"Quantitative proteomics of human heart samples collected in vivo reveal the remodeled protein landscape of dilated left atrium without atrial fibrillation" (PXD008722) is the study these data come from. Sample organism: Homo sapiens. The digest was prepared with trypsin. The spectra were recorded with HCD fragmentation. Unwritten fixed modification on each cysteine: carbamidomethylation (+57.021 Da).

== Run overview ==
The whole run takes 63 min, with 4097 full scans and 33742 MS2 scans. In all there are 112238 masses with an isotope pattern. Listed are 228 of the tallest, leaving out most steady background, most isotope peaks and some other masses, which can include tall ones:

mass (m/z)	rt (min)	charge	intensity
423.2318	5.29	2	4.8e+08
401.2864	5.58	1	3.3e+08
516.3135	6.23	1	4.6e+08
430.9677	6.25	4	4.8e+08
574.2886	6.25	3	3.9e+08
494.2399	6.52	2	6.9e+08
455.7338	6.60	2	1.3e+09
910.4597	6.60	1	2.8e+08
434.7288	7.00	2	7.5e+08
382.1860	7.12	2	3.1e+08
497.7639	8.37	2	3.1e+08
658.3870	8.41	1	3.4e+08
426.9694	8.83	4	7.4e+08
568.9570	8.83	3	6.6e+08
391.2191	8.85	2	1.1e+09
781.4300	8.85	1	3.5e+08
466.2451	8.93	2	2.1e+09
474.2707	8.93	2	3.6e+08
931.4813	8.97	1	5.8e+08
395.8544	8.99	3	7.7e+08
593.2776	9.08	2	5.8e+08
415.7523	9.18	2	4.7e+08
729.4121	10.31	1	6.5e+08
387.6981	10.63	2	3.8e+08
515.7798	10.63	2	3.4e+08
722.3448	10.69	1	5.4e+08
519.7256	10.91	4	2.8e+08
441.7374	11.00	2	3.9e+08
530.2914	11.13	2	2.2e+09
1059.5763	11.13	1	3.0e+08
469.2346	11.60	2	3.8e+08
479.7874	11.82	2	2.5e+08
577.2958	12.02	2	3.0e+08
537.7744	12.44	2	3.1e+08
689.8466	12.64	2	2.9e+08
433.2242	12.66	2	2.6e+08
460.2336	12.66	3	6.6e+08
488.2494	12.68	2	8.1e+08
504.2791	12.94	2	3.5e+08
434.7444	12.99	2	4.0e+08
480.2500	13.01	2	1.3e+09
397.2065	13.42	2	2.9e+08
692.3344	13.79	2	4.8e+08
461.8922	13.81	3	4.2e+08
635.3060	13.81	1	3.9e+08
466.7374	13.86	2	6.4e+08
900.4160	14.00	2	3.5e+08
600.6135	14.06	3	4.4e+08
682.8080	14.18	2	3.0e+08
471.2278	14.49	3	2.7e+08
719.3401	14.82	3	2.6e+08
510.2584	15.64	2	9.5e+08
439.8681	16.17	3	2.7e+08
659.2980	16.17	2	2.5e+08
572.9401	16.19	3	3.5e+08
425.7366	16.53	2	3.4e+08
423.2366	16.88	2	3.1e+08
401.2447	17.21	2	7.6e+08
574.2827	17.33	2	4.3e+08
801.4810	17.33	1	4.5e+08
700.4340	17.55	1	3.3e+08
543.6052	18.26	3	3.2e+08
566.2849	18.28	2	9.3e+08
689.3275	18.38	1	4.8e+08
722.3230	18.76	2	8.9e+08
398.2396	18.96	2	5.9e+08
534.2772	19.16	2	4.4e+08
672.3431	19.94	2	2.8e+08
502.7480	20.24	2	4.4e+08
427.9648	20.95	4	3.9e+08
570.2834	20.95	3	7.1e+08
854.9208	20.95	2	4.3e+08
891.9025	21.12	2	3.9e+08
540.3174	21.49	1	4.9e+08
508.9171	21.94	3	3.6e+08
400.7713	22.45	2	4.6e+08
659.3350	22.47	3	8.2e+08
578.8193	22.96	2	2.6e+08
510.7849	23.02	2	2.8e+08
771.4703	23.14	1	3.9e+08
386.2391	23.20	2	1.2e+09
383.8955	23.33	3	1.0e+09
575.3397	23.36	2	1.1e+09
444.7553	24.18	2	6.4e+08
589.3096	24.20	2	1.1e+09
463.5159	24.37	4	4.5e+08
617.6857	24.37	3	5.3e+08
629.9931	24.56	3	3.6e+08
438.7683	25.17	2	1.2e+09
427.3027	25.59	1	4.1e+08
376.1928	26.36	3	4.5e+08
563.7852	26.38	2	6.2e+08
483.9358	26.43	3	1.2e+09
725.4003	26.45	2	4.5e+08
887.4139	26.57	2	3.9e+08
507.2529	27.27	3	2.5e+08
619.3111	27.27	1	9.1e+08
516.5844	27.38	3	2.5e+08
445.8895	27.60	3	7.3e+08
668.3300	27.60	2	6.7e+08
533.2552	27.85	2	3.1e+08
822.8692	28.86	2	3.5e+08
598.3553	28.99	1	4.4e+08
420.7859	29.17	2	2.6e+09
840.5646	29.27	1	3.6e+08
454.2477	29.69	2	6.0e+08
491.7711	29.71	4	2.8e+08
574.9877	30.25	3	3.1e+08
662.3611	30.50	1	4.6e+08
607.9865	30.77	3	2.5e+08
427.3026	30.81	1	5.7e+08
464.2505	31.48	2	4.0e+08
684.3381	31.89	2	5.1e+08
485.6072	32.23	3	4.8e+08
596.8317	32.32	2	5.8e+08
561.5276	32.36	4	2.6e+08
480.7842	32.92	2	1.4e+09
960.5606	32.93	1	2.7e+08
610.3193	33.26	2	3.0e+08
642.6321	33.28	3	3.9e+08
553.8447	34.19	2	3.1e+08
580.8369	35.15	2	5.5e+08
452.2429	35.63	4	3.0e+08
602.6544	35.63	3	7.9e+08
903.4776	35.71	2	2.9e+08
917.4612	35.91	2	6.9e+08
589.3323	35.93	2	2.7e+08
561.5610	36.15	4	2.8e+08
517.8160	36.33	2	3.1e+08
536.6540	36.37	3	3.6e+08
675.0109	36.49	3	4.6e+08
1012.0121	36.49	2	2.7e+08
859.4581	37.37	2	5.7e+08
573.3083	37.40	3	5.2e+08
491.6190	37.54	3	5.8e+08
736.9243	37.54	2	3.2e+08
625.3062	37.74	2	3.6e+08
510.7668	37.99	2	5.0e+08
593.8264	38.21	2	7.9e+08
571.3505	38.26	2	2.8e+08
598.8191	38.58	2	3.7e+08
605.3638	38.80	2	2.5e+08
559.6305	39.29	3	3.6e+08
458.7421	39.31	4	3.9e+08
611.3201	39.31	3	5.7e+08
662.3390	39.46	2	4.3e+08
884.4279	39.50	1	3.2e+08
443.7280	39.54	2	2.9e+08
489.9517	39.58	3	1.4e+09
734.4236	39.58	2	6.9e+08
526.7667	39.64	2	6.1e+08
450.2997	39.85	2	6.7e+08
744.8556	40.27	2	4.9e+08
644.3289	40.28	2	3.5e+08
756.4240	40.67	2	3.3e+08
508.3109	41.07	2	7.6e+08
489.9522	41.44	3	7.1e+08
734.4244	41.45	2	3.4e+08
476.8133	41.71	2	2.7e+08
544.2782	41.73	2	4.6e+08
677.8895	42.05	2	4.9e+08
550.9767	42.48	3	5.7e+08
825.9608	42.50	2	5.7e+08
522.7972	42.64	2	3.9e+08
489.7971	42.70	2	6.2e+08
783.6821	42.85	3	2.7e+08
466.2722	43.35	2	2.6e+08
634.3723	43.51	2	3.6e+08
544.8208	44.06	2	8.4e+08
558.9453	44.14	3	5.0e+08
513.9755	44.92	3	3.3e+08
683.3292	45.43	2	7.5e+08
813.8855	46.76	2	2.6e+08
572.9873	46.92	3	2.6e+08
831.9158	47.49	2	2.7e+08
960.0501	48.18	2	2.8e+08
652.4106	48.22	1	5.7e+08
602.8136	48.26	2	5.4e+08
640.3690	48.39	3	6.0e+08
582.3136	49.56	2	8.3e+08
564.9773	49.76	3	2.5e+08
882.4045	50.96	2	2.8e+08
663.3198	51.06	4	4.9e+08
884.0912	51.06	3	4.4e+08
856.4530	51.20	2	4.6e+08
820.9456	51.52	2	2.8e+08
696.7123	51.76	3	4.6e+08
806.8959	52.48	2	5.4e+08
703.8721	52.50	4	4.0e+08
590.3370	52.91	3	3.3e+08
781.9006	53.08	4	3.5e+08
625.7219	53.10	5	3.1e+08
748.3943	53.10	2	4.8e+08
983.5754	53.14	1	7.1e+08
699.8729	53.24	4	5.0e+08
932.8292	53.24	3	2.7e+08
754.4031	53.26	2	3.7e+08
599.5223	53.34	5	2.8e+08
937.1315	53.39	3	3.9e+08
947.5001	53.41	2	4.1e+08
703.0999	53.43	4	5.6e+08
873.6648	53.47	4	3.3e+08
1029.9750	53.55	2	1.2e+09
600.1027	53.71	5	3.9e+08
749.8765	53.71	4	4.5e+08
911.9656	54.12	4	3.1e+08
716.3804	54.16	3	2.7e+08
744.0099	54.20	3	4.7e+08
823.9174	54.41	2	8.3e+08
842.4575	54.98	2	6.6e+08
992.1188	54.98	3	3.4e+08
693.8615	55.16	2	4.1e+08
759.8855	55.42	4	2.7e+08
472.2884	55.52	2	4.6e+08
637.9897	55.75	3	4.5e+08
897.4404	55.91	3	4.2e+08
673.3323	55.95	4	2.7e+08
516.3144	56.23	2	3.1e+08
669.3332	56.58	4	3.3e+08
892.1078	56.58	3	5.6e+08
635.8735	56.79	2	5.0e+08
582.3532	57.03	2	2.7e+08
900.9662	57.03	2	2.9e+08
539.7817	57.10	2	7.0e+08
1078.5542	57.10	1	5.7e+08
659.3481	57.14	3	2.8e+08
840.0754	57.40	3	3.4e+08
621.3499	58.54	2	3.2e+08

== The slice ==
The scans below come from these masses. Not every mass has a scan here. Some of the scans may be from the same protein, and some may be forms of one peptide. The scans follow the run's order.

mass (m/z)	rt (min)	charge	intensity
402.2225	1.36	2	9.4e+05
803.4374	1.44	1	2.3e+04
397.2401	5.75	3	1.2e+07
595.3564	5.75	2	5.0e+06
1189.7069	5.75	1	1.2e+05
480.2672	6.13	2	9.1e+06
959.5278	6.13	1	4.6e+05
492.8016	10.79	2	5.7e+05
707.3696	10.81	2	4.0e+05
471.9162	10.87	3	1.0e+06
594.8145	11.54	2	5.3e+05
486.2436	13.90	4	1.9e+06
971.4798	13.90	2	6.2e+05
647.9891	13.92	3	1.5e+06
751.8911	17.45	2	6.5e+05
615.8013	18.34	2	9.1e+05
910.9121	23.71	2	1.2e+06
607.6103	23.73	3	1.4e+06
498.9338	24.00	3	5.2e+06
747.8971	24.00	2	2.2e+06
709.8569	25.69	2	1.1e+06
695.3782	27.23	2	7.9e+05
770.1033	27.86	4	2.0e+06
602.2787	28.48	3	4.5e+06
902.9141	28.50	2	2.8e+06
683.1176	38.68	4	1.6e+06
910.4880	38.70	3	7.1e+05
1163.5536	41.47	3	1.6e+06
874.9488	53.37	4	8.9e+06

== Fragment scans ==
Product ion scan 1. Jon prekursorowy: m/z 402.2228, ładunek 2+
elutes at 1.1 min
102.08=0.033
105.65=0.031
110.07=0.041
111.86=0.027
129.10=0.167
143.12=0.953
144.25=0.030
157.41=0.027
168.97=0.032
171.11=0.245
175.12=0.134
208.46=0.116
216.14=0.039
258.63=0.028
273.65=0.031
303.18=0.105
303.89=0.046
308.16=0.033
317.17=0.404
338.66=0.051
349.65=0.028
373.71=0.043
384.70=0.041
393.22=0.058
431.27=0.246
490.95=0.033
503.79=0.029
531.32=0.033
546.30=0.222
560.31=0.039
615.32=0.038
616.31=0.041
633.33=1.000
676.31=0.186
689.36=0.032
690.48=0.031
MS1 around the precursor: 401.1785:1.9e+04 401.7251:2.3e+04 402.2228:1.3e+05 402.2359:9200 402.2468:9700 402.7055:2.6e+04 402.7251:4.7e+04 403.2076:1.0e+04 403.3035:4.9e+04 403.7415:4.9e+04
Candidate: GLSDKQR
Chance of being right: 99%
From: ADP-ribose glycohydrolase MACROD1 (MACROD1, Q9BQ69)
Ion assignments: 175.12 [y1]; 303.18 [y2]; 431.27 [y3]; 546.30 [y4]; 273.65 [y4++]; 633.33 [y5]; 317.17 [y5++]; 373.71 [y6++]; 171.11 [b2]; 615.32 [y5-H2O]; 616.31 [y5-NH3]; 308.16 [y5-H2O++]; 143.12 [a2]; 393.22 [parent-H2O++]

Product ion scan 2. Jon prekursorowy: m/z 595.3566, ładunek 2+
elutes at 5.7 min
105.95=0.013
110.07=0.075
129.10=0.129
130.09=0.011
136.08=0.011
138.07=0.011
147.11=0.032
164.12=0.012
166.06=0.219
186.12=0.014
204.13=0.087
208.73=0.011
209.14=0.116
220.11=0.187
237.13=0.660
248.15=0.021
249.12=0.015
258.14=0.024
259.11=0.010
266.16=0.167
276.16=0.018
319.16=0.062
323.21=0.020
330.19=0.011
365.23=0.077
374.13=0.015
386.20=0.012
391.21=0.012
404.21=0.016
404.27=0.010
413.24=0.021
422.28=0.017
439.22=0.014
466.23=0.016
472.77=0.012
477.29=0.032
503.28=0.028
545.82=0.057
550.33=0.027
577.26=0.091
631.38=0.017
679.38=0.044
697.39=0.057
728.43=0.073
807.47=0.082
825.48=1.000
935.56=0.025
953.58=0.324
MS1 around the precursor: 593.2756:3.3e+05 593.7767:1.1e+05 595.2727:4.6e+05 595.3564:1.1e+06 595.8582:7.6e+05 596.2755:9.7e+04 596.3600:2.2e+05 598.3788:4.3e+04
Candidate: VHKPPKVQEK
Chance of being right: 99%
From: Alpha-actinin-4 (ACTN4, O43707)
Ion assignments: 147.11 [y1]; 276.16 [y2]; 404.21 [y3]; 503.28 [y4]; 631.38 [y5]; 728.43 [y6]; 825.48 [y7]; 413.24 [y7++]; 953.58 [y8]; 477.29 [y8++]; 545.82 [y9++]; 237.13 [b2]; 365.23 [b3]; 129.10 [y1-H2O]; 130.09 [y1-NH3]; 258.14 [y2-H2O]; 386.20 [y3-H2O]; 807.47 [y7-H2O]; 935.56 [y8-H2O]; 209.14 [a2]; 266.16 [HK internal]; 323.21 [KPP internal]; 422.28 [PPKV internal]; 550.33 [PPKVQ internal]; 679.38 [PPKVQE internal]; 110.07 [Imm-H]

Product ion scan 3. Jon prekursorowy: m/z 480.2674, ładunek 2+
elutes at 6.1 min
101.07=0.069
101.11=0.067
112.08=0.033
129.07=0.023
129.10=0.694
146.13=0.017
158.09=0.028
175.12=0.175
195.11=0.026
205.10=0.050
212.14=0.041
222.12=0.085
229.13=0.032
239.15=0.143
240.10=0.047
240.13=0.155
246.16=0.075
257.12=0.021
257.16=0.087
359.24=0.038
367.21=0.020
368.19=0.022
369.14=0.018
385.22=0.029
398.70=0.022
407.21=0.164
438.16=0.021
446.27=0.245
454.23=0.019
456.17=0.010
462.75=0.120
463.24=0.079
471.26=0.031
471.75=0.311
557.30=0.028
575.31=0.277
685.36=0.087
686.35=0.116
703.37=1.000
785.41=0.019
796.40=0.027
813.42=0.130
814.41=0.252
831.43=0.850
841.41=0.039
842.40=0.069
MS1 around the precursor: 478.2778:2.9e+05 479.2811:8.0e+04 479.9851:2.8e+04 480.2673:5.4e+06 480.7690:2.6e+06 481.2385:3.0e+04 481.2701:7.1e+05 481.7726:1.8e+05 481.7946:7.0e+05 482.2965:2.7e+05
Candidate: KQQESLAR
Chance of being right: 99%
From: 2-oxoisovalerate dehydrogenase subunit alpha, mitochondrial (BCKDHA, P12694)
Ion assignments: 175.12 [y1]; 246.16 [y2]; 359.24 [y3]; 446.27 [y4]; 575.31 [y5]; 703.37 [y6]; 831.43 [y7]; 257.16 [b2]; 385.22 [b3]; 785.41 [b7]; 158.09 [y1-NH3]; 229.13 [y2-NH3]; 557.30 [y5-H2O]; 685.36 [y6-H2O]; 686.35 [y6-NH3]; 813.42 [y7-H2O]; 814.41 [y7-NH3]; 407.21 [y7-H2O++]; 239.15 [b2-H2O]; 240.13 [b2-NH3]; 367.21 [b3-H2O]; 368.19 [b3-NH3]; 101.11 [a1]; 471.26 [parent-H2O++]; 471.75 [parent-NH3++]; 257.12 [QQ internal]; 101.07 [Imm-Q]

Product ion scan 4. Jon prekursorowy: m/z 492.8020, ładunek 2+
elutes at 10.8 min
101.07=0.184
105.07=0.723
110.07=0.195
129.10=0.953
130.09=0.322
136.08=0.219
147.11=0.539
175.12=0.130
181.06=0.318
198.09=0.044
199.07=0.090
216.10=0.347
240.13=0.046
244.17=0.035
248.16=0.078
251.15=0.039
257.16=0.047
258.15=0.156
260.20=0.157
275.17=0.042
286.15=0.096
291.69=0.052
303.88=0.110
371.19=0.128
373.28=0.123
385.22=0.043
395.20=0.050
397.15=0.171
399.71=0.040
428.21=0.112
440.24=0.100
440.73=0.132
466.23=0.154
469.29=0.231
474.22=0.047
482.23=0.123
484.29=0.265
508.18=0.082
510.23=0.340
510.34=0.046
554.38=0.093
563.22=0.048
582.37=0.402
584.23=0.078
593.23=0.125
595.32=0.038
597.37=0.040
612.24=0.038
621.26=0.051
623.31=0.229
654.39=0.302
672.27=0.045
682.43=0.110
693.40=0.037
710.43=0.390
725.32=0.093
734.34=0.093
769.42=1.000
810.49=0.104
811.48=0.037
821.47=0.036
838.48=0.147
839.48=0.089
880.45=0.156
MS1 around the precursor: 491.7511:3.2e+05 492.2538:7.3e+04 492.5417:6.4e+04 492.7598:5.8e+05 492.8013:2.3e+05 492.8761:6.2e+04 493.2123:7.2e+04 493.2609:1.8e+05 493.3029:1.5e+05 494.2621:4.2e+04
Candidate: RQLALQQK
Chance of being right: 70%
From: Pleckstrin homology-like domain family B member 1 (PHLDB1, Q86UU1), if the peptide is right
Ion assignments: 147.11 [y1]; 275.17 [y2]; 469.29 [b4]; 582.37 [b5]; 291.69 [b5++]; 710.43 [b6]; 838.48 [b7]; 129.10 [y1-H2O]; 130.09 [y1-NH3]; 257.16 [y2-H2O]; 258.15 [y2-NH3]; 385.22 [y3-H2O]; 693.40 [b6-NH3]; 821.47 [b7-NH3]; 554.38 [a5]; 682.43 [a6]; 810.49 [a7]; 484.29 [parent-NH3++]; 101.07 [Imm-Q]
Another precursor seems to contribute: SQDGSHLLK, 2+, precursor 492.76. Ions: 216.10 [b2]; 260.20 [y2]; 373.28 [y3]; 510.34 [y4]; 597.37 [y5]; 612.24 [b6]; 654.39 [y6]; 725.32 [b7]; 769.42 [y7]

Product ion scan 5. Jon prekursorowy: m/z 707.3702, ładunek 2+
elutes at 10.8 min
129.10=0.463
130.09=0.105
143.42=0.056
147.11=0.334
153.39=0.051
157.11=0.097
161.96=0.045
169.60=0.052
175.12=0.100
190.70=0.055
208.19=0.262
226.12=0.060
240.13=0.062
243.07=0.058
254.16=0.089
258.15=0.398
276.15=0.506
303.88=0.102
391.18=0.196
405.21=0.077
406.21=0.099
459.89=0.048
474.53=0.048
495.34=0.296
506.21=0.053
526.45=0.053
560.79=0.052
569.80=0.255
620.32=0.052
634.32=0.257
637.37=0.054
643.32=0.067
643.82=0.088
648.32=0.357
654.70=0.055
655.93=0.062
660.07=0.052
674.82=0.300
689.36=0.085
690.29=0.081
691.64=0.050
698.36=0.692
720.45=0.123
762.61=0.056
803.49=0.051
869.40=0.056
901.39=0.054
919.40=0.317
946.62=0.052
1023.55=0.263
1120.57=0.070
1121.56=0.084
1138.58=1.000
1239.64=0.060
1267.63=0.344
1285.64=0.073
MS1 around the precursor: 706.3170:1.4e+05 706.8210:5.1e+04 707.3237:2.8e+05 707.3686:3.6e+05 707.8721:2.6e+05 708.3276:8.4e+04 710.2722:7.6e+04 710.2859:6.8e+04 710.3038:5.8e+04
Candidate: RPKLPQTSDDEK
Chance of being right: 99%
From: SRA stem-loop-interacting RNA-binding protein, mitochondrial (SLIRP, Q9GZT3)
Ion assignments: 147.11 [y1]; 276.15 [y2]; 391.18 [y3]; 506.21 [y4]; 919.40 [y8]; 254.16 [b2]; 495.34 [b4]; 720.45 [b6]; 1023.55 [b9]; 1138.58 [b10]; 569.80 [b10++]; 1267.63 [b11]; 634.32 [b11++]; 129.10 [y1-H2O]; 130.09 [y1-NH3]; 258.15 [y2-H2O]; 901.39 [y8-H2O]; 620.32 [y11-H2O++]; 803.49 [b7-H2O]; 1120.57 [b10-H2O]; 1121.56 [b10-NH3]; 560.79 [b10-H2O++]; 1239.64 [a11]; 698.36 [parent-H2O++]; 226.12 [PQ internal]

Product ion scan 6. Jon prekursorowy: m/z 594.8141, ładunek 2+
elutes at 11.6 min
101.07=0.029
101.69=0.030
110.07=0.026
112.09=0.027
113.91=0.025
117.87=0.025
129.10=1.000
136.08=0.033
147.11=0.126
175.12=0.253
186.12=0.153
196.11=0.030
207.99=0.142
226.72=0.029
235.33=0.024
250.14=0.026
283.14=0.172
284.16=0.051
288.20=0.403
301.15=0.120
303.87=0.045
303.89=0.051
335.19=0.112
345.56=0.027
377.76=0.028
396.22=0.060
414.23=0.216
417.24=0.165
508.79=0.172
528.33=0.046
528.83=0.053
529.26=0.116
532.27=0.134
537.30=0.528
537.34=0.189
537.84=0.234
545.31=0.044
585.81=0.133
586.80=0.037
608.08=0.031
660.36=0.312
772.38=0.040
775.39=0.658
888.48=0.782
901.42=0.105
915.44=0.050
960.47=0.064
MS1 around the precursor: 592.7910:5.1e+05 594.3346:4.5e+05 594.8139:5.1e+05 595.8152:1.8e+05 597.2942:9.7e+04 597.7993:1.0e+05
Candidate: DGKLDKDEIR
Chance of being right: 99%
From: Reticulocalbin-1 (RCN1, Q15293)
Ion assignments: 175.12 [y1]; 288.20 [y2]; 417.24 [y3]; 532.27 [y4]; 660.36 [y5]; 775.39 [y6]; 888.48 [y7]; 508.79 [y8++]; 537.30 [y9++]; 301.15 [b3]; 414.23 [b4]; 529.26 [b5]; 772.38 [b7]; 901.42 [b8]; 283.14 [b3-H2O]; 396.22 [b4-H2O]; 585.81 [parent-H2O++]; 186.12 [GK internal]; 112.09 [Imm-R-NH3]

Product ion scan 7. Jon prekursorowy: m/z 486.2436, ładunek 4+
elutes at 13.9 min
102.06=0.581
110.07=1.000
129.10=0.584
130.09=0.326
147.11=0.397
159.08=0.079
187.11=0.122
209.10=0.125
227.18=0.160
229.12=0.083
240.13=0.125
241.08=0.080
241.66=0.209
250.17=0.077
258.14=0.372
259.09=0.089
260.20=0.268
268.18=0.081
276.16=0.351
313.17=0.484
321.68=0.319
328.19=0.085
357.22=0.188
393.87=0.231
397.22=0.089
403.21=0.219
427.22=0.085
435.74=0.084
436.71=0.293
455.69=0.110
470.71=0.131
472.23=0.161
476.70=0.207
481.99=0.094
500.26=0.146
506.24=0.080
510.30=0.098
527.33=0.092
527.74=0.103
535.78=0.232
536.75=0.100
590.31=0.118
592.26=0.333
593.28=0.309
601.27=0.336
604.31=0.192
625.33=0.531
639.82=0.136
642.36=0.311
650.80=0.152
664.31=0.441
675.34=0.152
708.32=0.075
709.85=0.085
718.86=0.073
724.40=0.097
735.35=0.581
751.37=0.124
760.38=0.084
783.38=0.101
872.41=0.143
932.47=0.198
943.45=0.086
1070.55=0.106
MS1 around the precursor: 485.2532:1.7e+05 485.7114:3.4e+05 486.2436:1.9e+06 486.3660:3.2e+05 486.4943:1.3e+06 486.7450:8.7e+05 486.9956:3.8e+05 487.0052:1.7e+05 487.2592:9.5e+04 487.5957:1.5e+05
Candidate: KRELDVEEAHAASTEEK
Chance of being right: 99%
From: m7GpppX diphosphatase (DCPS, Q96C86)
Ion assignments: 147.11 [y1]; 276.16 [y2]; 506.24 [y4]; 593.28 [y5]; 664.31 [y6]; 735.35 [y7]; 872.41 [y8]; 436.71 [y8++]; 943.45 [y9]; 472.23 [y9++]; 536.75 [y10++]; 601.27 [y11++]; 650.80 [y12++]; 708.32 [y13++]; 527.33 [b4]; 642.36 [b5]; 321.68 [b5++]; 435.74 [b7++]; 500.26 [b8++]; 1070.55 [b9]; 535.78 [b9++]; 604.31 [b10++]; 403.21 [b10+++]; 639.82 [b11++]; 675.34 [b12++]; 718.86 [b13++]; 129.10 [y1-H2O]; 130.09 [y1-NH3]; 258.14 [y2-H2O]; 527.74 [y10-H2O++]; 592.26 [y11-H2O++]; 268.18 [b2-NH3]; 397.22 [b3-NH3]; 510.30 [b4-NH3]; 625.33 [b5-NH3]; 313.17 [b5-NH3++]; 724.40 [b6-NH3]; 427.22 [b7-NH3++]; 709.85 [b13-H2O++]; 760.38 [b14-H2O++]; 481.99 [parent-NH3++++]; 159.08 [AS internal]; 209.10 [AH internal]; 229.12 [LD internal]; 241.08 [EE-H2O internal]; 259.09 [EE internal]; 328.19 [LDV internal]; 102.06 [Imm-E]; 110.07 [Imm-H]

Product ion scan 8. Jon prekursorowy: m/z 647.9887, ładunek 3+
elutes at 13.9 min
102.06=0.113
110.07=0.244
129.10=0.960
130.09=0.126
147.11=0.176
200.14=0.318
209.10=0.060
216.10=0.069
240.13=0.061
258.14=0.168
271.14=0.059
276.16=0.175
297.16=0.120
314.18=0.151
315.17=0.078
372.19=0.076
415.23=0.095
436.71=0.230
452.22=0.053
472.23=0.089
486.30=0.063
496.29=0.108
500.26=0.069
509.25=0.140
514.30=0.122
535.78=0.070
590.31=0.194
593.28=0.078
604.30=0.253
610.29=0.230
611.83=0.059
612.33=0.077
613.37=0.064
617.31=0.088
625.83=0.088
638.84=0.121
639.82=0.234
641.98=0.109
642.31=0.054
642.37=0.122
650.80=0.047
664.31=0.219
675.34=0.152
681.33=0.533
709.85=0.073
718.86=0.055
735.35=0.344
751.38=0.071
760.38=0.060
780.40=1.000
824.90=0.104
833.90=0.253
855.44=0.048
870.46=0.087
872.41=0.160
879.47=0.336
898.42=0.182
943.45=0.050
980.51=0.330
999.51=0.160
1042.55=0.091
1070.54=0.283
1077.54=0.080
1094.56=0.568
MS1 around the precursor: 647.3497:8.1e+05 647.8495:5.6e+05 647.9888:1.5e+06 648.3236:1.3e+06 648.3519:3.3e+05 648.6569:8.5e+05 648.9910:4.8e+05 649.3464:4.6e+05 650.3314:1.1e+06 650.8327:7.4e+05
The same neutral mass as scan 7, in a different charge state and at about the same time. Recurring here: that scan's y5, y6, y7, y8, y8++, y9, y9++ and y12++.
Candidate: KRELDVEEAHAASTEEK
Chance of being right: 99%
From: m7GpppX diphosphatase (DCPS, Q96C86)
Ion assignments: 147.11 [y1]; 276.16 [y2]; 593.28 [y5]; 664.31 [y6]; 735.35 [y7]; 872.41 [y8]; 436.71 [y8++]; 943.45 [y9]; 472.23 [y9++]; 650.80 [y12++]; 870.46 [b7]; 999.51 [b8]; 500.26 [b8++]; 1070.54 [b9]; 535.78 [b9++]; 604.30 [b10++]; 639.82 [b11++]; 675.34 [b12++]; 718.86 [b13++]; 833.90 [b15++]; 898.42 [b16++]; 129.10 [y1-H2O]; 130.09 [y1-NH3]; 258.14 [y2-H2O]; 709.85 [b13-H2O++]; 760.38 [b14-H2O++]; 824.90 [b15-H2O++]; 1042.55 [a9]; 641.98 [parent-H2O+++]; 642.31 [parent-NH3+++]; 209.10 [AH internal]; 102.06 [Imm-E]; 110.07 [Imm-H]

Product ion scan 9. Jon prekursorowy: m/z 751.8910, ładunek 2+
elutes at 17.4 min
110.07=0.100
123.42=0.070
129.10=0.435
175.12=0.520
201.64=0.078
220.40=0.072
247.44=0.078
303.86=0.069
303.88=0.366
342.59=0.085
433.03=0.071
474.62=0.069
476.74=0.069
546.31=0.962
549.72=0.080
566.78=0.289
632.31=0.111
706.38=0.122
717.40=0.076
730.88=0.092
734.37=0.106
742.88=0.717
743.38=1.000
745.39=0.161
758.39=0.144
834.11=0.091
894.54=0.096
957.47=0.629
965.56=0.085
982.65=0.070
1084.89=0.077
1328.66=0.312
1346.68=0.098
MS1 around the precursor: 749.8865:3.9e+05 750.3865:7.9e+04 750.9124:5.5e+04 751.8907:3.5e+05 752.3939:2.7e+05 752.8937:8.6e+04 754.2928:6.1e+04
Candidate: KLECTLPDGTGRR
Chance of being right: 90%
From: Nidogen-2 (NID2, Q14112)
Ion assignments: 175.12 [y1]; 546.31 [y5]; 758.39 [y7]; 566.78 [y10++]; 632.31 [b5]; 745.39 [b6]; 957.47 [b8]; 1328.66 [b12]; 717.40 [a6]; 742.88 [parent-H2O++]; 743.38 [parent-NH3++]

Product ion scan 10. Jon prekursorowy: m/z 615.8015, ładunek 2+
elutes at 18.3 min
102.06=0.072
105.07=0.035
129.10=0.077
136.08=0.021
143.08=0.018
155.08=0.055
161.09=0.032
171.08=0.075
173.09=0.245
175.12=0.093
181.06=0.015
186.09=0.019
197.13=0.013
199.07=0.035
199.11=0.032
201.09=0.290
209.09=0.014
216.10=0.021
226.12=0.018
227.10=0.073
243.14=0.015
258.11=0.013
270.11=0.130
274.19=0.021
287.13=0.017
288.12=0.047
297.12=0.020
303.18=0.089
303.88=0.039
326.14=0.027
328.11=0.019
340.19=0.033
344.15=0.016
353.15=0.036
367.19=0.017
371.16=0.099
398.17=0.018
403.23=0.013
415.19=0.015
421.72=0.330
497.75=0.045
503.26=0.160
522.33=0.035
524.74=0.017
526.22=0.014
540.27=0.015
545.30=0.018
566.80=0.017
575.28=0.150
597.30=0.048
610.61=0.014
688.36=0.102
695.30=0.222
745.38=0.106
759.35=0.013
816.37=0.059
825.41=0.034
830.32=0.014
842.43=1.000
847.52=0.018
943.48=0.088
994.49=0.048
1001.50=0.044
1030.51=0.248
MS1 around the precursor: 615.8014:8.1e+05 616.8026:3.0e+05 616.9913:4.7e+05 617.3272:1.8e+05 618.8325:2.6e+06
Candidate: AESTPEIAEQR
Chance of being right: 99%
From: COP9 signalosome complex subunit 1 (GPS1, Q13098)
Ion assignments: 175.12 [y1]; 303.18 [y2]; 503.26 [y4]; 745.38 [y6]; 842.43 [y7]; 421.72 [y7++]; 943.48 [y8]; 1030.51 [y9]; 201.09 [b2]; 288.12 [b3]; 415.19 [y3-NH3]; 825.41 [y7-NH3]; 270.11 [b3-H2O]; 371.16 [b4-H2O]; 173.09 [a2]; 199.11 [TP internal]; 209.09 [PE-H2O internal]; 227.10 [PE internal]; 258.11 [EQ internal]; 340.19 [PEI internal]; 540.27 [PEIAE internal]; 102.06 [Imm-E]

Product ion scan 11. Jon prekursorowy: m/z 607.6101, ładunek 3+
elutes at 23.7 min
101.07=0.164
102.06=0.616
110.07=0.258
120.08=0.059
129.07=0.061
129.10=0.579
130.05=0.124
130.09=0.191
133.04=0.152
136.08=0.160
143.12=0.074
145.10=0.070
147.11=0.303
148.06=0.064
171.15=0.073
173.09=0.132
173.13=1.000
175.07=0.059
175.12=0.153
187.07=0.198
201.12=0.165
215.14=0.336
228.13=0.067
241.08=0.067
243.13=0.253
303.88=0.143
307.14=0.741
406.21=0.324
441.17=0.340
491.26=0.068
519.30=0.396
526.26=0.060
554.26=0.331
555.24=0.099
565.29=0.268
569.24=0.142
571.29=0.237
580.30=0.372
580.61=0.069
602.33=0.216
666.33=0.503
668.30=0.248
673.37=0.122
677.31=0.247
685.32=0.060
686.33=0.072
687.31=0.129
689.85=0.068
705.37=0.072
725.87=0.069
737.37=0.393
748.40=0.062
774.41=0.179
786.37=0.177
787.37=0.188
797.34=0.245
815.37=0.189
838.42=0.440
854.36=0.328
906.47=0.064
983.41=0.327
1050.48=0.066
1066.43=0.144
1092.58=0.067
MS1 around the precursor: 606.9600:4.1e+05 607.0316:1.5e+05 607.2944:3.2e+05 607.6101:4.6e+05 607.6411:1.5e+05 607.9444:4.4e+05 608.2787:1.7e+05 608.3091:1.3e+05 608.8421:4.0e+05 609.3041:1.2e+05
Candidate: SSEHINEGETAM(+15.99)LVCK
Chance of being right: 99%
From: Basigin (BSG, P35613)
Ion assignments: 147.11 [y1]; 307.14 [y2]; 406.21 [y3]; 519.30 [y4]; 666.33 [y5]; 737.37 [y6]; 838.42 [y7]; 175.07 [b2]; 441.17 [b4]; 554.26 [b5]; 668.30 [b6]; 797.34 [b7]; 854.36 [b8]; 983.41 [b9]; 129.10 [y1-H2O]; 130.09 [y1-NH3]; 602.33 [y5-CH4SO]; 673.37 [y6-CH4SO]; 774.41 [y7-CH4SO]; 815.37 [y14-NH3++]; 1066.43 [b10-H2O]; 569.24 [b11-H2O++]; 526.26 [a5]; 145.10 [TA-CO internal]; 173.09 [TA internal]; 187.07 [EG internal]; 228.13 [IN internal]; 102.06 [Imm-E]; 110.07 [Imm-H]; 133.04 [Imm-C(cam)]

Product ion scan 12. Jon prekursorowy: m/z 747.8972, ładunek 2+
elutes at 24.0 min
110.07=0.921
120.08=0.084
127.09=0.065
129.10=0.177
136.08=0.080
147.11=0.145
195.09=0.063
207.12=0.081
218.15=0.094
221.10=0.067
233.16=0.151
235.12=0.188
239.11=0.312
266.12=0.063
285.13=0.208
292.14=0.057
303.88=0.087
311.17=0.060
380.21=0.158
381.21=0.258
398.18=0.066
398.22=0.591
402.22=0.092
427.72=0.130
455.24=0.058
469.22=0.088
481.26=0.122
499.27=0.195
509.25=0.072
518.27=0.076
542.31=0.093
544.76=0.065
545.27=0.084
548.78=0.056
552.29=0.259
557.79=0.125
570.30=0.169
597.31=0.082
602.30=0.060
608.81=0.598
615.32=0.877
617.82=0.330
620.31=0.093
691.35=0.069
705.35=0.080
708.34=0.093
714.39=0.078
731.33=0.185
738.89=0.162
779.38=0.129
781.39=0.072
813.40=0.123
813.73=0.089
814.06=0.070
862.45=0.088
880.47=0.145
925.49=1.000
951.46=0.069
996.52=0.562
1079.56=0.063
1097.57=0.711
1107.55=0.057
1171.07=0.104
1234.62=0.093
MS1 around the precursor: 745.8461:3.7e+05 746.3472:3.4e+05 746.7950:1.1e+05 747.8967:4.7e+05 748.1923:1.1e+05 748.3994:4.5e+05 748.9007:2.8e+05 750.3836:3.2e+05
Candidate: LFHTAPNVPHYAK
Chance of being right: 99%
From: Methionine aminopeptidase 1 (METAP1, P53582)
Ion assignments: 147.11 [y1]; 218.15 [y2]; 381.21 [y3]; 518.27 [y4]; 615.32 [y5]; 714.39 [y6]; 925.49 [y8]; 996.52 [y9]; 1097.57 [y10]; 1234.62 [y11]; 617.82 [y11++]; 691.35 [y12++]; 398.22 [b3]; 499.27 [b4]; 570.30 [b5]; 880.47 [b8]; 557.79 [b10++]; 129.10 [y1-H2O]; 1079.56 [y10-H2O]; 608.81 [y11-H2O++]; 380.21 [b3-H2O]; 481.26 [b4-H2O]; 552.29 [b5-H2O]; 862.45 [b8-H2O]; 548.78 [b10-H2O++]; 233.16 [a2]; 542.31 [a5]; 738.89 [parent-H2O++]; 207.12 [PH-CO internal]; 221.10 [HT-H2O internal]; 235.12 [PH internal]; 239.11 [HT internal]; 285.13 [FH internal]; 311.17 [PNV internal]; 398.18 [PHY internal]; 469.22 [PHYA internal]; 708.34 [PNVPHY internal]; 110.07 [Imm-H]; 120.08 [Imm-F]; 136.08 [Imm-Y]

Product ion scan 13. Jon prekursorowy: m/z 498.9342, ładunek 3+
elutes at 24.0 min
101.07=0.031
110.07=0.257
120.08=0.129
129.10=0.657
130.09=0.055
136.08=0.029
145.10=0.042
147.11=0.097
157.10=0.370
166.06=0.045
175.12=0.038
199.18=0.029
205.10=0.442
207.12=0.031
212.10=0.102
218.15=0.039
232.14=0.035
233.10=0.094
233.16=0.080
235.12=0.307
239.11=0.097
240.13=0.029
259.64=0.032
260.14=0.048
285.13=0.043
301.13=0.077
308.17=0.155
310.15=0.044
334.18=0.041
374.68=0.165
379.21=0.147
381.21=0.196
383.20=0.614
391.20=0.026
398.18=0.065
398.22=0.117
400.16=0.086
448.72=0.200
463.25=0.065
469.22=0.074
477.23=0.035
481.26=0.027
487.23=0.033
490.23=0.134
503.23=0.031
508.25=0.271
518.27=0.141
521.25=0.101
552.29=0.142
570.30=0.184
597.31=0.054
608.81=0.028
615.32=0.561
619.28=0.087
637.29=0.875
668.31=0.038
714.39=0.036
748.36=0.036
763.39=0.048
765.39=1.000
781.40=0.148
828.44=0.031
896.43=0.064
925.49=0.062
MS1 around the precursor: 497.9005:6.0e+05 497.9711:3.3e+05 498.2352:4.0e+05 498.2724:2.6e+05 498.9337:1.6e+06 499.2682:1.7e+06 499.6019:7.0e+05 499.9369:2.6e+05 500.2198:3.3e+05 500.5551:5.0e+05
Same neutral mass as scan 12, at another charge and at about the same time. The peaks in common include that scan's b5, y1, y2, y3, y4, y5, y6 and y8.
Candidate: LFHTAPNVPHYAK
Chance of being right: 99%
From: Methionine aminopeptidase 1 (METAP1, P53582)
Ion assignments: 147.11 [y1]; 218.15 [y2]; 381.21 [y3]; 518.27 [y4]; 259.64 [y4++]; 615.32 [y5]; 308.17 [y5++]; 714.39 [y6]; 828.44 [y7]; 925.49 [y8]; 463.25 [y8++]; 398.22 [b3]; 570.30 [b5]; 334.18 [b6++]; 781.40 [b7]; 391.20 [b7++]; 129.10 [y1-H2O]; 130.09 [y1-NH3]; 608.81 [y11-H2O++]; 481.26 [b4-H2O]; 552.29 [b5-H2O]; 763.39 [b7-H2O]; 233.16 [a2]; 310.15 [HTA internal]; 398.18 [PHY internal]; 469.22 [PHYA internal]; 110.07 [Imm-H]; 120.08 [Imm-F]; 136.08 [Imm-Y]

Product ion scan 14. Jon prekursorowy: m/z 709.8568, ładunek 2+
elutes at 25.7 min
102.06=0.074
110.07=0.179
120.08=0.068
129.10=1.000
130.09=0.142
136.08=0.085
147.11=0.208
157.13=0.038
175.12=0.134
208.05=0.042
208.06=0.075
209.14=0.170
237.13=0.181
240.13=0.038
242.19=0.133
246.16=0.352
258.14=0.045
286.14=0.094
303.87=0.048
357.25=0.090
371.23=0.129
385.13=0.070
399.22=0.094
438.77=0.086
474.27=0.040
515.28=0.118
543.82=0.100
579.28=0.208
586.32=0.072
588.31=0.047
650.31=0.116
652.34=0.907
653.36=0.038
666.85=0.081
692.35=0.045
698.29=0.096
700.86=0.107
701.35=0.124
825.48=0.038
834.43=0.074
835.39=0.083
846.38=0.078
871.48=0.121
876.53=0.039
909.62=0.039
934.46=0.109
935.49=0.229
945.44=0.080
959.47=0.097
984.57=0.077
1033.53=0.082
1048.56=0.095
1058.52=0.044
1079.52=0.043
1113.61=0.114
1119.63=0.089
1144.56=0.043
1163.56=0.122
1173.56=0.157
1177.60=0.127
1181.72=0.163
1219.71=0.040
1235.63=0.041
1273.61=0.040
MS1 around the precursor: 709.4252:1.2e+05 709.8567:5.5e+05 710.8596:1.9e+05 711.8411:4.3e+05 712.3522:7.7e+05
Candidate: DNRVVTMEVEAR
Chance of being right: 99%
From: Copine-1 (CPNE1, Q99829)
Ion assignments: 175.12 [y1]; 246.16 [y2]; 474.27 [y4]; 835.39 [y7]; 934.46 [y8]; 1033.53 [y9]; 652.34 [y11++]; 945.44 [b8]; 1173.56 [b10]; 586.32 [y10-H2O++]; 701.35 [parent-NH3++]; 102.06 [Imm-E]

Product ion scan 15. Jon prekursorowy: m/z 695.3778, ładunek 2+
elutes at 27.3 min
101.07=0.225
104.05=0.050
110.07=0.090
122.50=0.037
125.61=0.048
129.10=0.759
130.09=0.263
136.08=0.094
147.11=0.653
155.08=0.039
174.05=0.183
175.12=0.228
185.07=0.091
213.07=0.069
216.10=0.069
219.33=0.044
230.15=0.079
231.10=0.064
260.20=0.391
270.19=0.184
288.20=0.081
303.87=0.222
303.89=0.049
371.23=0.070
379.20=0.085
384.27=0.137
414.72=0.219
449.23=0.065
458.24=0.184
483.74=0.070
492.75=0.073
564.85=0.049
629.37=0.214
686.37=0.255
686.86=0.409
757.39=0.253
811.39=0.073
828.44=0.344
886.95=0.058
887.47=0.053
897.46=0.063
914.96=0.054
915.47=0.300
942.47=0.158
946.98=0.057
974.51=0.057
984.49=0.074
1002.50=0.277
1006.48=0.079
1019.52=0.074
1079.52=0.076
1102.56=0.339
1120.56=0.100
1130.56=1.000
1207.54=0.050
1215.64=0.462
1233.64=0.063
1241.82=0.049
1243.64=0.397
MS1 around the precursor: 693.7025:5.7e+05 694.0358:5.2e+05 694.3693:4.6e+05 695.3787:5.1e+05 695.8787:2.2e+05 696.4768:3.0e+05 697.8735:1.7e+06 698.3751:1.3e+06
Candidate: RIPW(+31.99)TAASSQLK
Chance of being right: 85%
From: SRA stem-loop-interacting RNA-binding protein, mitochondrial (SLIRP, Q9GZT3)
Ion assignments: 147.11 [y1]; 260.20 [y2]; 1120.56 [y10]; 1233.64 [y11]; 270.19 [b2]; 757.39 [b6]; 379.20 [b6++]; 828.44 [b7]; 414.72 [b7++]; 915.47 [b8]; 458.24 [b8++]; 1002.50 [b9]; 1130.56 [b10]; 1243.64 [b11]; 129.10 [y1-H2O]; 130.09 [y1-NH3]; 371.23 [y3-NH3]; 1006.48 [y9-NH3]; 1102.56 [y10-H2O]; 1215.64 [y11-H2O]; 897.46 [b8-H2O]; 449.23 [b8-H2O++]; 984.49 [b9-H2O]; 492.75 [b9-H2O++]; 887.47 [a8]; 974.51 [a9]; 686.86 [parent-NH3++]; 216.10 [SQ internal]; 101.07 [Imm-Q]

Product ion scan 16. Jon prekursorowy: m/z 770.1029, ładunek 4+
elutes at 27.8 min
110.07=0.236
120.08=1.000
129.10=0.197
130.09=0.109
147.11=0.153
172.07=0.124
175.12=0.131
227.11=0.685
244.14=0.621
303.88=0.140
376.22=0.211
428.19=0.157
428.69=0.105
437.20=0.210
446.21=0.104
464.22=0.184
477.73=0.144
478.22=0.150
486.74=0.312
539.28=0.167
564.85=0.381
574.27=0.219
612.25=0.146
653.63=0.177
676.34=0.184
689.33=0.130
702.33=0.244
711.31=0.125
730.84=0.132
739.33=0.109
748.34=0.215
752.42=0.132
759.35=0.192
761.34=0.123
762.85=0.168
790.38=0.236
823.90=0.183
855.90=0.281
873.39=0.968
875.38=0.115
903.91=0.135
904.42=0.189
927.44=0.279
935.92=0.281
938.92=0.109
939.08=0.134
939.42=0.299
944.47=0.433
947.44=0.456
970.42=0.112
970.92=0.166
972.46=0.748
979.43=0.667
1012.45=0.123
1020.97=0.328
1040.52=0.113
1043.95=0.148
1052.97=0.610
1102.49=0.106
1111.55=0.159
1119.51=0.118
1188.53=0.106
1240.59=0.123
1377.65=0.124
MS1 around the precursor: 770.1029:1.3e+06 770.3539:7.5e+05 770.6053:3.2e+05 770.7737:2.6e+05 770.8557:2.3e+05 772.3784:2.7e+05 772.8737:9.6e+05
Candidate: SRW(+15.99)QEGNVFSCSVM(+15.99)HEALHNHYTQK
Chance of being right: 90%
From: Immunoglobulin heavy constant gamma 4 (IGHG4, P01861)
Ion assignments: 147.11 [y1]; 376.22 [y3]; 539.28 [y4]; 676.34 [y5]; 790.38 [y6]; 927.44 [y7]; 464.22 [y7++]; 1040.52 [y8]; 1111.55 [y9]; 1240.59 [y10]; 1377.65 [y11]; 689.33 [y11++]; 762.85 [y12++]; 855.90 [y14++]; 935.92 [y15++]; 979.43 [y16++]; 1052.97 [y17++]; 1102.49 [y18++]; 748.34 [y24++++]; 244.14 [b2]; 446.21 [b3]; 574.27 [b4]; 129.10 [y1-H2O]; 130.09 [y1-NH3]; 823.90 [y14-CH4SO++]; 947.44 [y16-CH4SO++]; 970.42 [y16-H2O++]; 970.92 [y16-NH3++]; 1020.97 [y17-CH4SO++]; 1043.95 [y17-H2O++]; 227.11 [b2-NH3]; 428.69 [b7-H2O++]; 478.22 [b8-H2O++]; 172.07 [GN internal]; 110.07 [Imm-H]; 120.08 [Imm-F]

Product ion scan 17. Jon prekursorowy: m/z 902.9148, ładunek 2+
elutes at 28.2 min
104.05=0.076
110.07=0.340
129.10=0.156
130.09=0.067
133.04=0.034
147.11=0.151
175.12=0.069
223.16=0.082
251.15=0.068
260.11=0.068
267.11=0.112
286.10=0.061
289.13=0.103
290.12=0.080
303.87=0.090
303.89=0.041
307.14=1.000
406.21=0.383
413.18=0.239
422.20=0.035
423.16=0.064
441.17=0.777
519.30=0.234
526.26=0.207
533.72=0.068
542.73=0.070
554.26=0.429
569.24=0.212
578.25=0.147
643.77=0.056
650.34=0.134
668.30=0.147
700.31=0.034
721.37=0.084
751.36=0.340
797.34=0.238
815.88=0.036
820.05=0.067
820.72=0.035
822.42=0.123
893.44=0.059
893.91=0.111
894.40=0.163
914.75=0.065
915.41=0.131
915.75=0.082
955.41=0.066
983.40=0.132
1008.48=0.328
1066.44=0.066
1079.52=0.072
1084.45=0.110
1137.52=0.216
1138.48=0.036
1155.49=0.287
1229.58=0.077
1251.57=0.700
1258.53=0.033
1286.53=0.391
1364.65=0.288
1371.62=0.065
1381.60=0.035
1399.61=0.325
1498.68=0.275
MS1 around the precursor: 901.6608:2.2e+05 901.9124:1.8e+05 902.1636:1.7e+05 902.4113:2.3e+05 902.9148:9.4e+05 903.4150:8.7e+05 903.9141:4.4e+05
Relative to scan 11, the neutral mass is about 15.99 Da lighter. The peaks in common include that scan's b5, b6, b7, b9, y1, y2, y3 and y4. Shifted by that mass: that scan's y5 to 650.34, y6 to 721.37, y7 to 822.42.
Candidate: SSEHINEGETAMLVCK
Chance of being right: 99%
From: Basigin (BSG, P35613)
Ion assignments: 147.11 [y1]; 307.14 [y2]; 406.21 [y3]; 519.30 [y4]; 650.34 [y5]; 721.37 [y6]; 822.42 [y7]; 1008.48 [y9]; 1137.52 [y10]; 1251.57 [y11]; 1364.65 [y12]; 751.36 [y13++]; 815.88 [y14++]; 441.17 [b4]; 554.26 [b5]; 668.30 [b6]; 797.34 [b7]; 983.40 [b9]; 1084.45 [b10]; 542.73 [b10++]; 1155.49 [b11]; 578.25 [b11++]; 1286.53 [b12]; 643.77 [b12++]; 1399.61 [b13]; 700.31 [b13++]; 1498.68 [b14]; 129.10 [y1-H2O]; 130.09 [y1-NH3]; 289.13 [y2-H2O]; 290.12 [y2-NH3]; 286.10 [b3-H2O]; 423.16 [b4-H2O]; 1066.44 [b10-H2O]; 533.72 [b10-H2O++]; 569.24 [b11-H2O++]; 1381.60 [b13-H2O]; 413.18 [a4]; 526.26 [a5]; 955.41 [a9]; 1258.53 [a12]; 1371.62 [a13]; 893.91 [parent-H2O++]; 894.40 [parent-NH3++]; 223.16 [HI-CO internal]; 251.15 [HI internal]; 260.11 [VC internal]; 267.11 [EH internal]; 104.05 [Imm-M]; 110.07 [Imm-H]; 133.04 [Imm-C(cam)]

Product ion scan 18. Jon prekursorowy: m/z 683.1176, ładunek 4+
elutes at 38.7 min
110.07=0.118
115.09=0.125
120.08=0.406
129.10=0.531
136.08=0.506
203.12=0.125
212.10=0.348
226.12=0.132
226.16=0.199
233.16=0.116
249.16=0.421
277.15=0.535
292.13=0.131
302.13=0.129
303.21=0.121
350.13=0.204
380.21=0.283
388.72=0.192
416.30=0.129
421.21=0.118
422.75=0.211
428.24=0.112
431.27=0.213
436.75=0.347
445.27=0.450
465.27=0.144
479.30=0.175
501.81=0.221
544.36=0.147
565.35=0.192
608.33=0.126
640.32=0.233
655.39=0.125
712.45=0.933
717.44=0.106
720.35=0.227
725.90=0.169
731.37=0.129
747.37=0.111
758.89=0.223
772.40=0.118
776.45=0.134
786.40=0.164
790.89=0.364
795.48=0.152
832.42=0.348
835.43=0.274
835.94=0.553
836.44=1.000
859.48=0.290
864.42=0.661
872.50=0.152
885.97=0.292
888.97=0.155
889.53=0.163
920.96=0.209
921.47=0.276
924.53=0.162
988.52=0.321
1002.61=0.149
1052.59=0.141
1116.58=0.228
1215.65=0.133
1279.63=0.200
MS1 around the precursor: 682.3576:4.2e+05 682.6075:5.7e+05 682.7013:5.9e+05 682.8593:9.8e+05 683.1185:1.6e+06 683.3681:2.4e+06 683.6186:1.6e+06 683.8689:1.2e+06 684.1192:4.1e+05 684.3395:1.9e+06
Candidate: KPKPNPNLLFSDVYQEM(+15.99)PAQLRK
Chance of being right: 99%
From: 2-oxoisovalerate dehydrogenase subunit alpha, mitochondrial (BCKDHA, P12694)
Ion assignments: 303.21 [y2]; 416.30 [y3]; 544.36 [y4]; 712.45 [y6]; 859.48 [y7]; 988.52 [y8]; 1116.58 [y9]; 1279.63 [y10]; 640.32 [y10++]; 747.37 [y12++]; 790.89 [y13++]; 864.42 [y14++]; 920.96 [y15++]; 835.43 [y21+++]; 226.16 [b2]; 565.35 [b5]; 388.72 [b7++]; 889.53 [b8]; 445.27 [b8++]; 1002.61 [b9]; 501.81 [b9++]; 725.90 [b13++]; 129.10 [y1-H2O]; 795.48 [y7-CH4SO]; 924.53 [y8-CH4SO]; 1052.59 [y9-CH4SO]; 1215.65 [y10-CH4SO]; 608.33 [y10-CH4SO++]; 758.89 [y13-CH4SO++]; 832.42 [y14-CH4SO++]; 888.97 [y15-CH4SO++]; 380.21 [b7-NH3++]; 872.50 [b8-NH3]; 436.75 [b8-NH3++]; 212.10 [PN internal]; 292.13 [YQ internal]; 302.13 [SDV internal]; 350.13 [FSD internal]; 120.08 [Imm-F]; 136.08 [Imm-Y]; 921.47 [y15++ isotope]

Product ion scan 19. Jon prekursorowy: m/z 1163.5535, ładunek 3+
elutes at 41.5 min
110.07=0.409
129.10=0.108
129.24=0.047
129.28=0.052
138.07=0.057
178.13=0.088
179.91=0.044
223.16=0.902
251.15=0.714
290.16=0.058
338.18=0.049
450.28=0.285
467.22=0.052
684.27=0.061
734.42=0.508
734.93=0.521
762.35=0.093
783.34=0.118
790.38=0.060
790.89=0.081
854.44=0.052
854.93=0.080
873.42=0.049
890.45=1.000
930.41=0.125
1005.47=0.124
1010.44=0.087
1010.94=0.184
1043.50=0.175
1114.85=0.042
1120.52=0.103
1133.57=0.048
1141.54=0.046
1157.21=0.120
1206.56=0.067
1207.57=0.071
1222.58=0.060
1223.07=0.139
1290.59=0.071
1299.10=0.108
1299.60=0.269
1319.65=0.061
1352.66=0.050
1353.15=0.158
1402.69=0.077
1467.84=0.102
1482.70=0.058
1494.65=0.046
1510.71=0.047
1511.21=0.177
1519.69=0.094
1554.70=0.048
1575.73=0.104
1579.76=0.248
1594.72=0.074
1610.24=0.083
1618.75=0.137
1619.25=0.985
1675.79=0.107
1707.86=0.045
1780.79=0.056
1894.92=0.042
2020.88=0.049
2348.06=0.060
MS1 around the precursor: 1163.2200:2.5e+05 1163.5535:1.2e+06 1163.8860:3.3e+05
Candidate: HISEGCVFIYCQVGEKPYWKDPNNDFRK selected as M+2
Chance of being right: 85%
Not ruled out: HISEGCVFIYCQ(+0.98)VGEKPYWKDPNNDFRK selected as M+1 (confidence 15%)
Either deamidation, or the instrument picked a heavier isotope.
From: Thioredoxin domain-containing protein 17 (TXNDC17, Q9BRA2)
Ion assignments (first sequence): 450.28 [y3]; 890.45 [y7]; 1005.47 [y8]; 1133.57 [y9]; 1319.65 [y10]; 1579.76 [y12]; 790.38 [y12++]; 1707.86 [y13]; 854.44 [y13++]; 1222.58 [y19++]; 1352.66 [y21++]; 1510.71 [y24++]; 1618.75 [y26++]; 251.15 [b2]; 338.18 [b3]; 467.22 [b4]; 684.27 [b6]; 783.34 [b7]; 930.41 [b8]; 1043.50 [b9]; 1206.56 [b10]; 1494.65 [b12]; 1299.10 [b21++]; 129.10 [y1-H2O]; 873.42 [y7-NH3]; 1610.24 [y26-NH3++]; 1290.59 [b21-NH3++]; 223.16 [a2]; 1157.21 [parent-NH3+++]; 110.07 [Imm-H]; 790.89 [y12++ isotope]; 854.93 [y13++ isotope]; 1207.57 [b10 isotope]; 1223.07 [y19++ isotope]; 1299.60 [b21++ isotope]; 1511.21 [y24++ isotope]; 1619.25 [y26++ isotope]

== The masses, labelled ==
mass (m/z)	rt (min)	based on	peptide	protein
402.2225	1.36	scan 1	GLSDKQR	MACROD1
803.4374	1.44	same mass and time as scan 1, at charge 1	GLSDKQR	MACROD1
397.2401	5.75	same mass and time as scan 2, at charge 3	VHKPPKVQEK	ACTN4
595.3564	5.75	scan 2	VHKPPKVQEK	ACTN4
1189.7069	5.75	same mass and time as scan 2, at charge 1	VHKPPKVQEK	ACTN4
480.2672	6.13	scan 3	KQQESLAR	BCKDHA
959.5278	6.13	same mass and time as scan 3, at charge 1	KQQESLAR	BCKDHA
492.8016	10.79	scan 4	RQLALQQK (uncertain)	PHLDB1, if the peptide is right
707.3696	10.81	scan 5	RPKLPQTSDDEK	SLIRP
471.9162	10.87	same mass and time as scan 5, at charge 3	RPKLPQTSDDEK	SLIRP
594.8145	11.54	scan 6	DGKLDKDEIR	RCN1
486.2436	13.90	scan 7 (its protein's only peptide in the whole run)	KRELDVEEAHAASTEEK	DCPS (rests on one peptide)
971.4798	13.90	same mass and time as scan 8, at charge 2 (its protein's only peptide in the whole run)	KRELDVEEAHAASTEEK	DCPS (rests on one peptide)
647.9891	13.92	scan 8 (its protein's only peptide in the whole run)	KRELDVEEAHAASTEEK	DCPS (rests on one peptide)
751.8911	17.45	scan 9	KLECTLPDGTGRR	NID2
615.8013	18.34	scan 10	AESTPEIAEQR	GPS1
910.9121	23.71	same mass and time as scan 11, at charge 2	SSEHINEGETAM(+15.99)LVCK	BSG
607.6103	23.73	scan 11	SSEHINEGETAM(+15.99)LVCK	BSG
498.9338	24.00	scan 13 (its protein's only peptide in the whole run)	LFHTAPNVPHYAK	METAP1 (rests on one peptide)
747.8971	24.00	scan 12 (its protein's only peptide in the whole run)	LFHTAPNVPHYAK	METAP1 (rests on one peptide)
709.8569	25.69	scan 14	DNRVVTMEVEAR	CPNE1
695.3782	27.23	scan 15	RIPW(+31.99)TAASSQLK	SLIRP
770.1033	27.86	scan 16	SRW(+15.99)QEGNVFSCSVM(+15.99)HEALHNHYTQK	IGHG4
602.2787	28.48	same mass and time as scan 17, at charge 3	SSEHINEGETAMLVCK	BSG
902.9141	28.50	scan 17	SSEHINEGETAMLVCK	BSG
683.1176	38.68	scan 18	KPKPNPNLLFSDVYQEM(+15.99)PAQLRK	BCKDHA
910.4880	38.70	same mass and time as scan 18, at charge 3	KPKPNPNLLFSDVYQEM(+15.99)PAQLRK	BCKDHA
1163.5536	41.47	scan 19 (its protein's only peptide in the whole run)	HISEGCVFIYCQVGEKPYWKDPNNDFRK selected as M+2	TXNDC17 (rests on one peptide)
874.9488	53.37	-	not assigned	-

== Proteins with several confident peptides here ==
- Scans 3 and 18: 2 peptides of 2-oxoisovalerate dehydrogenase subunit alpha, mitochondrial (BCKDHA, P12694). These scans cover residues 400-429 of its 445 residues.
- Scans 5 and 15: 2 peptides of SRA stem-loop-interacting RNA-binding protein, mitochondrial (SLIRP, Q9GZT3). These scans cover residues 25-36 and 95-106 of its 109 residues.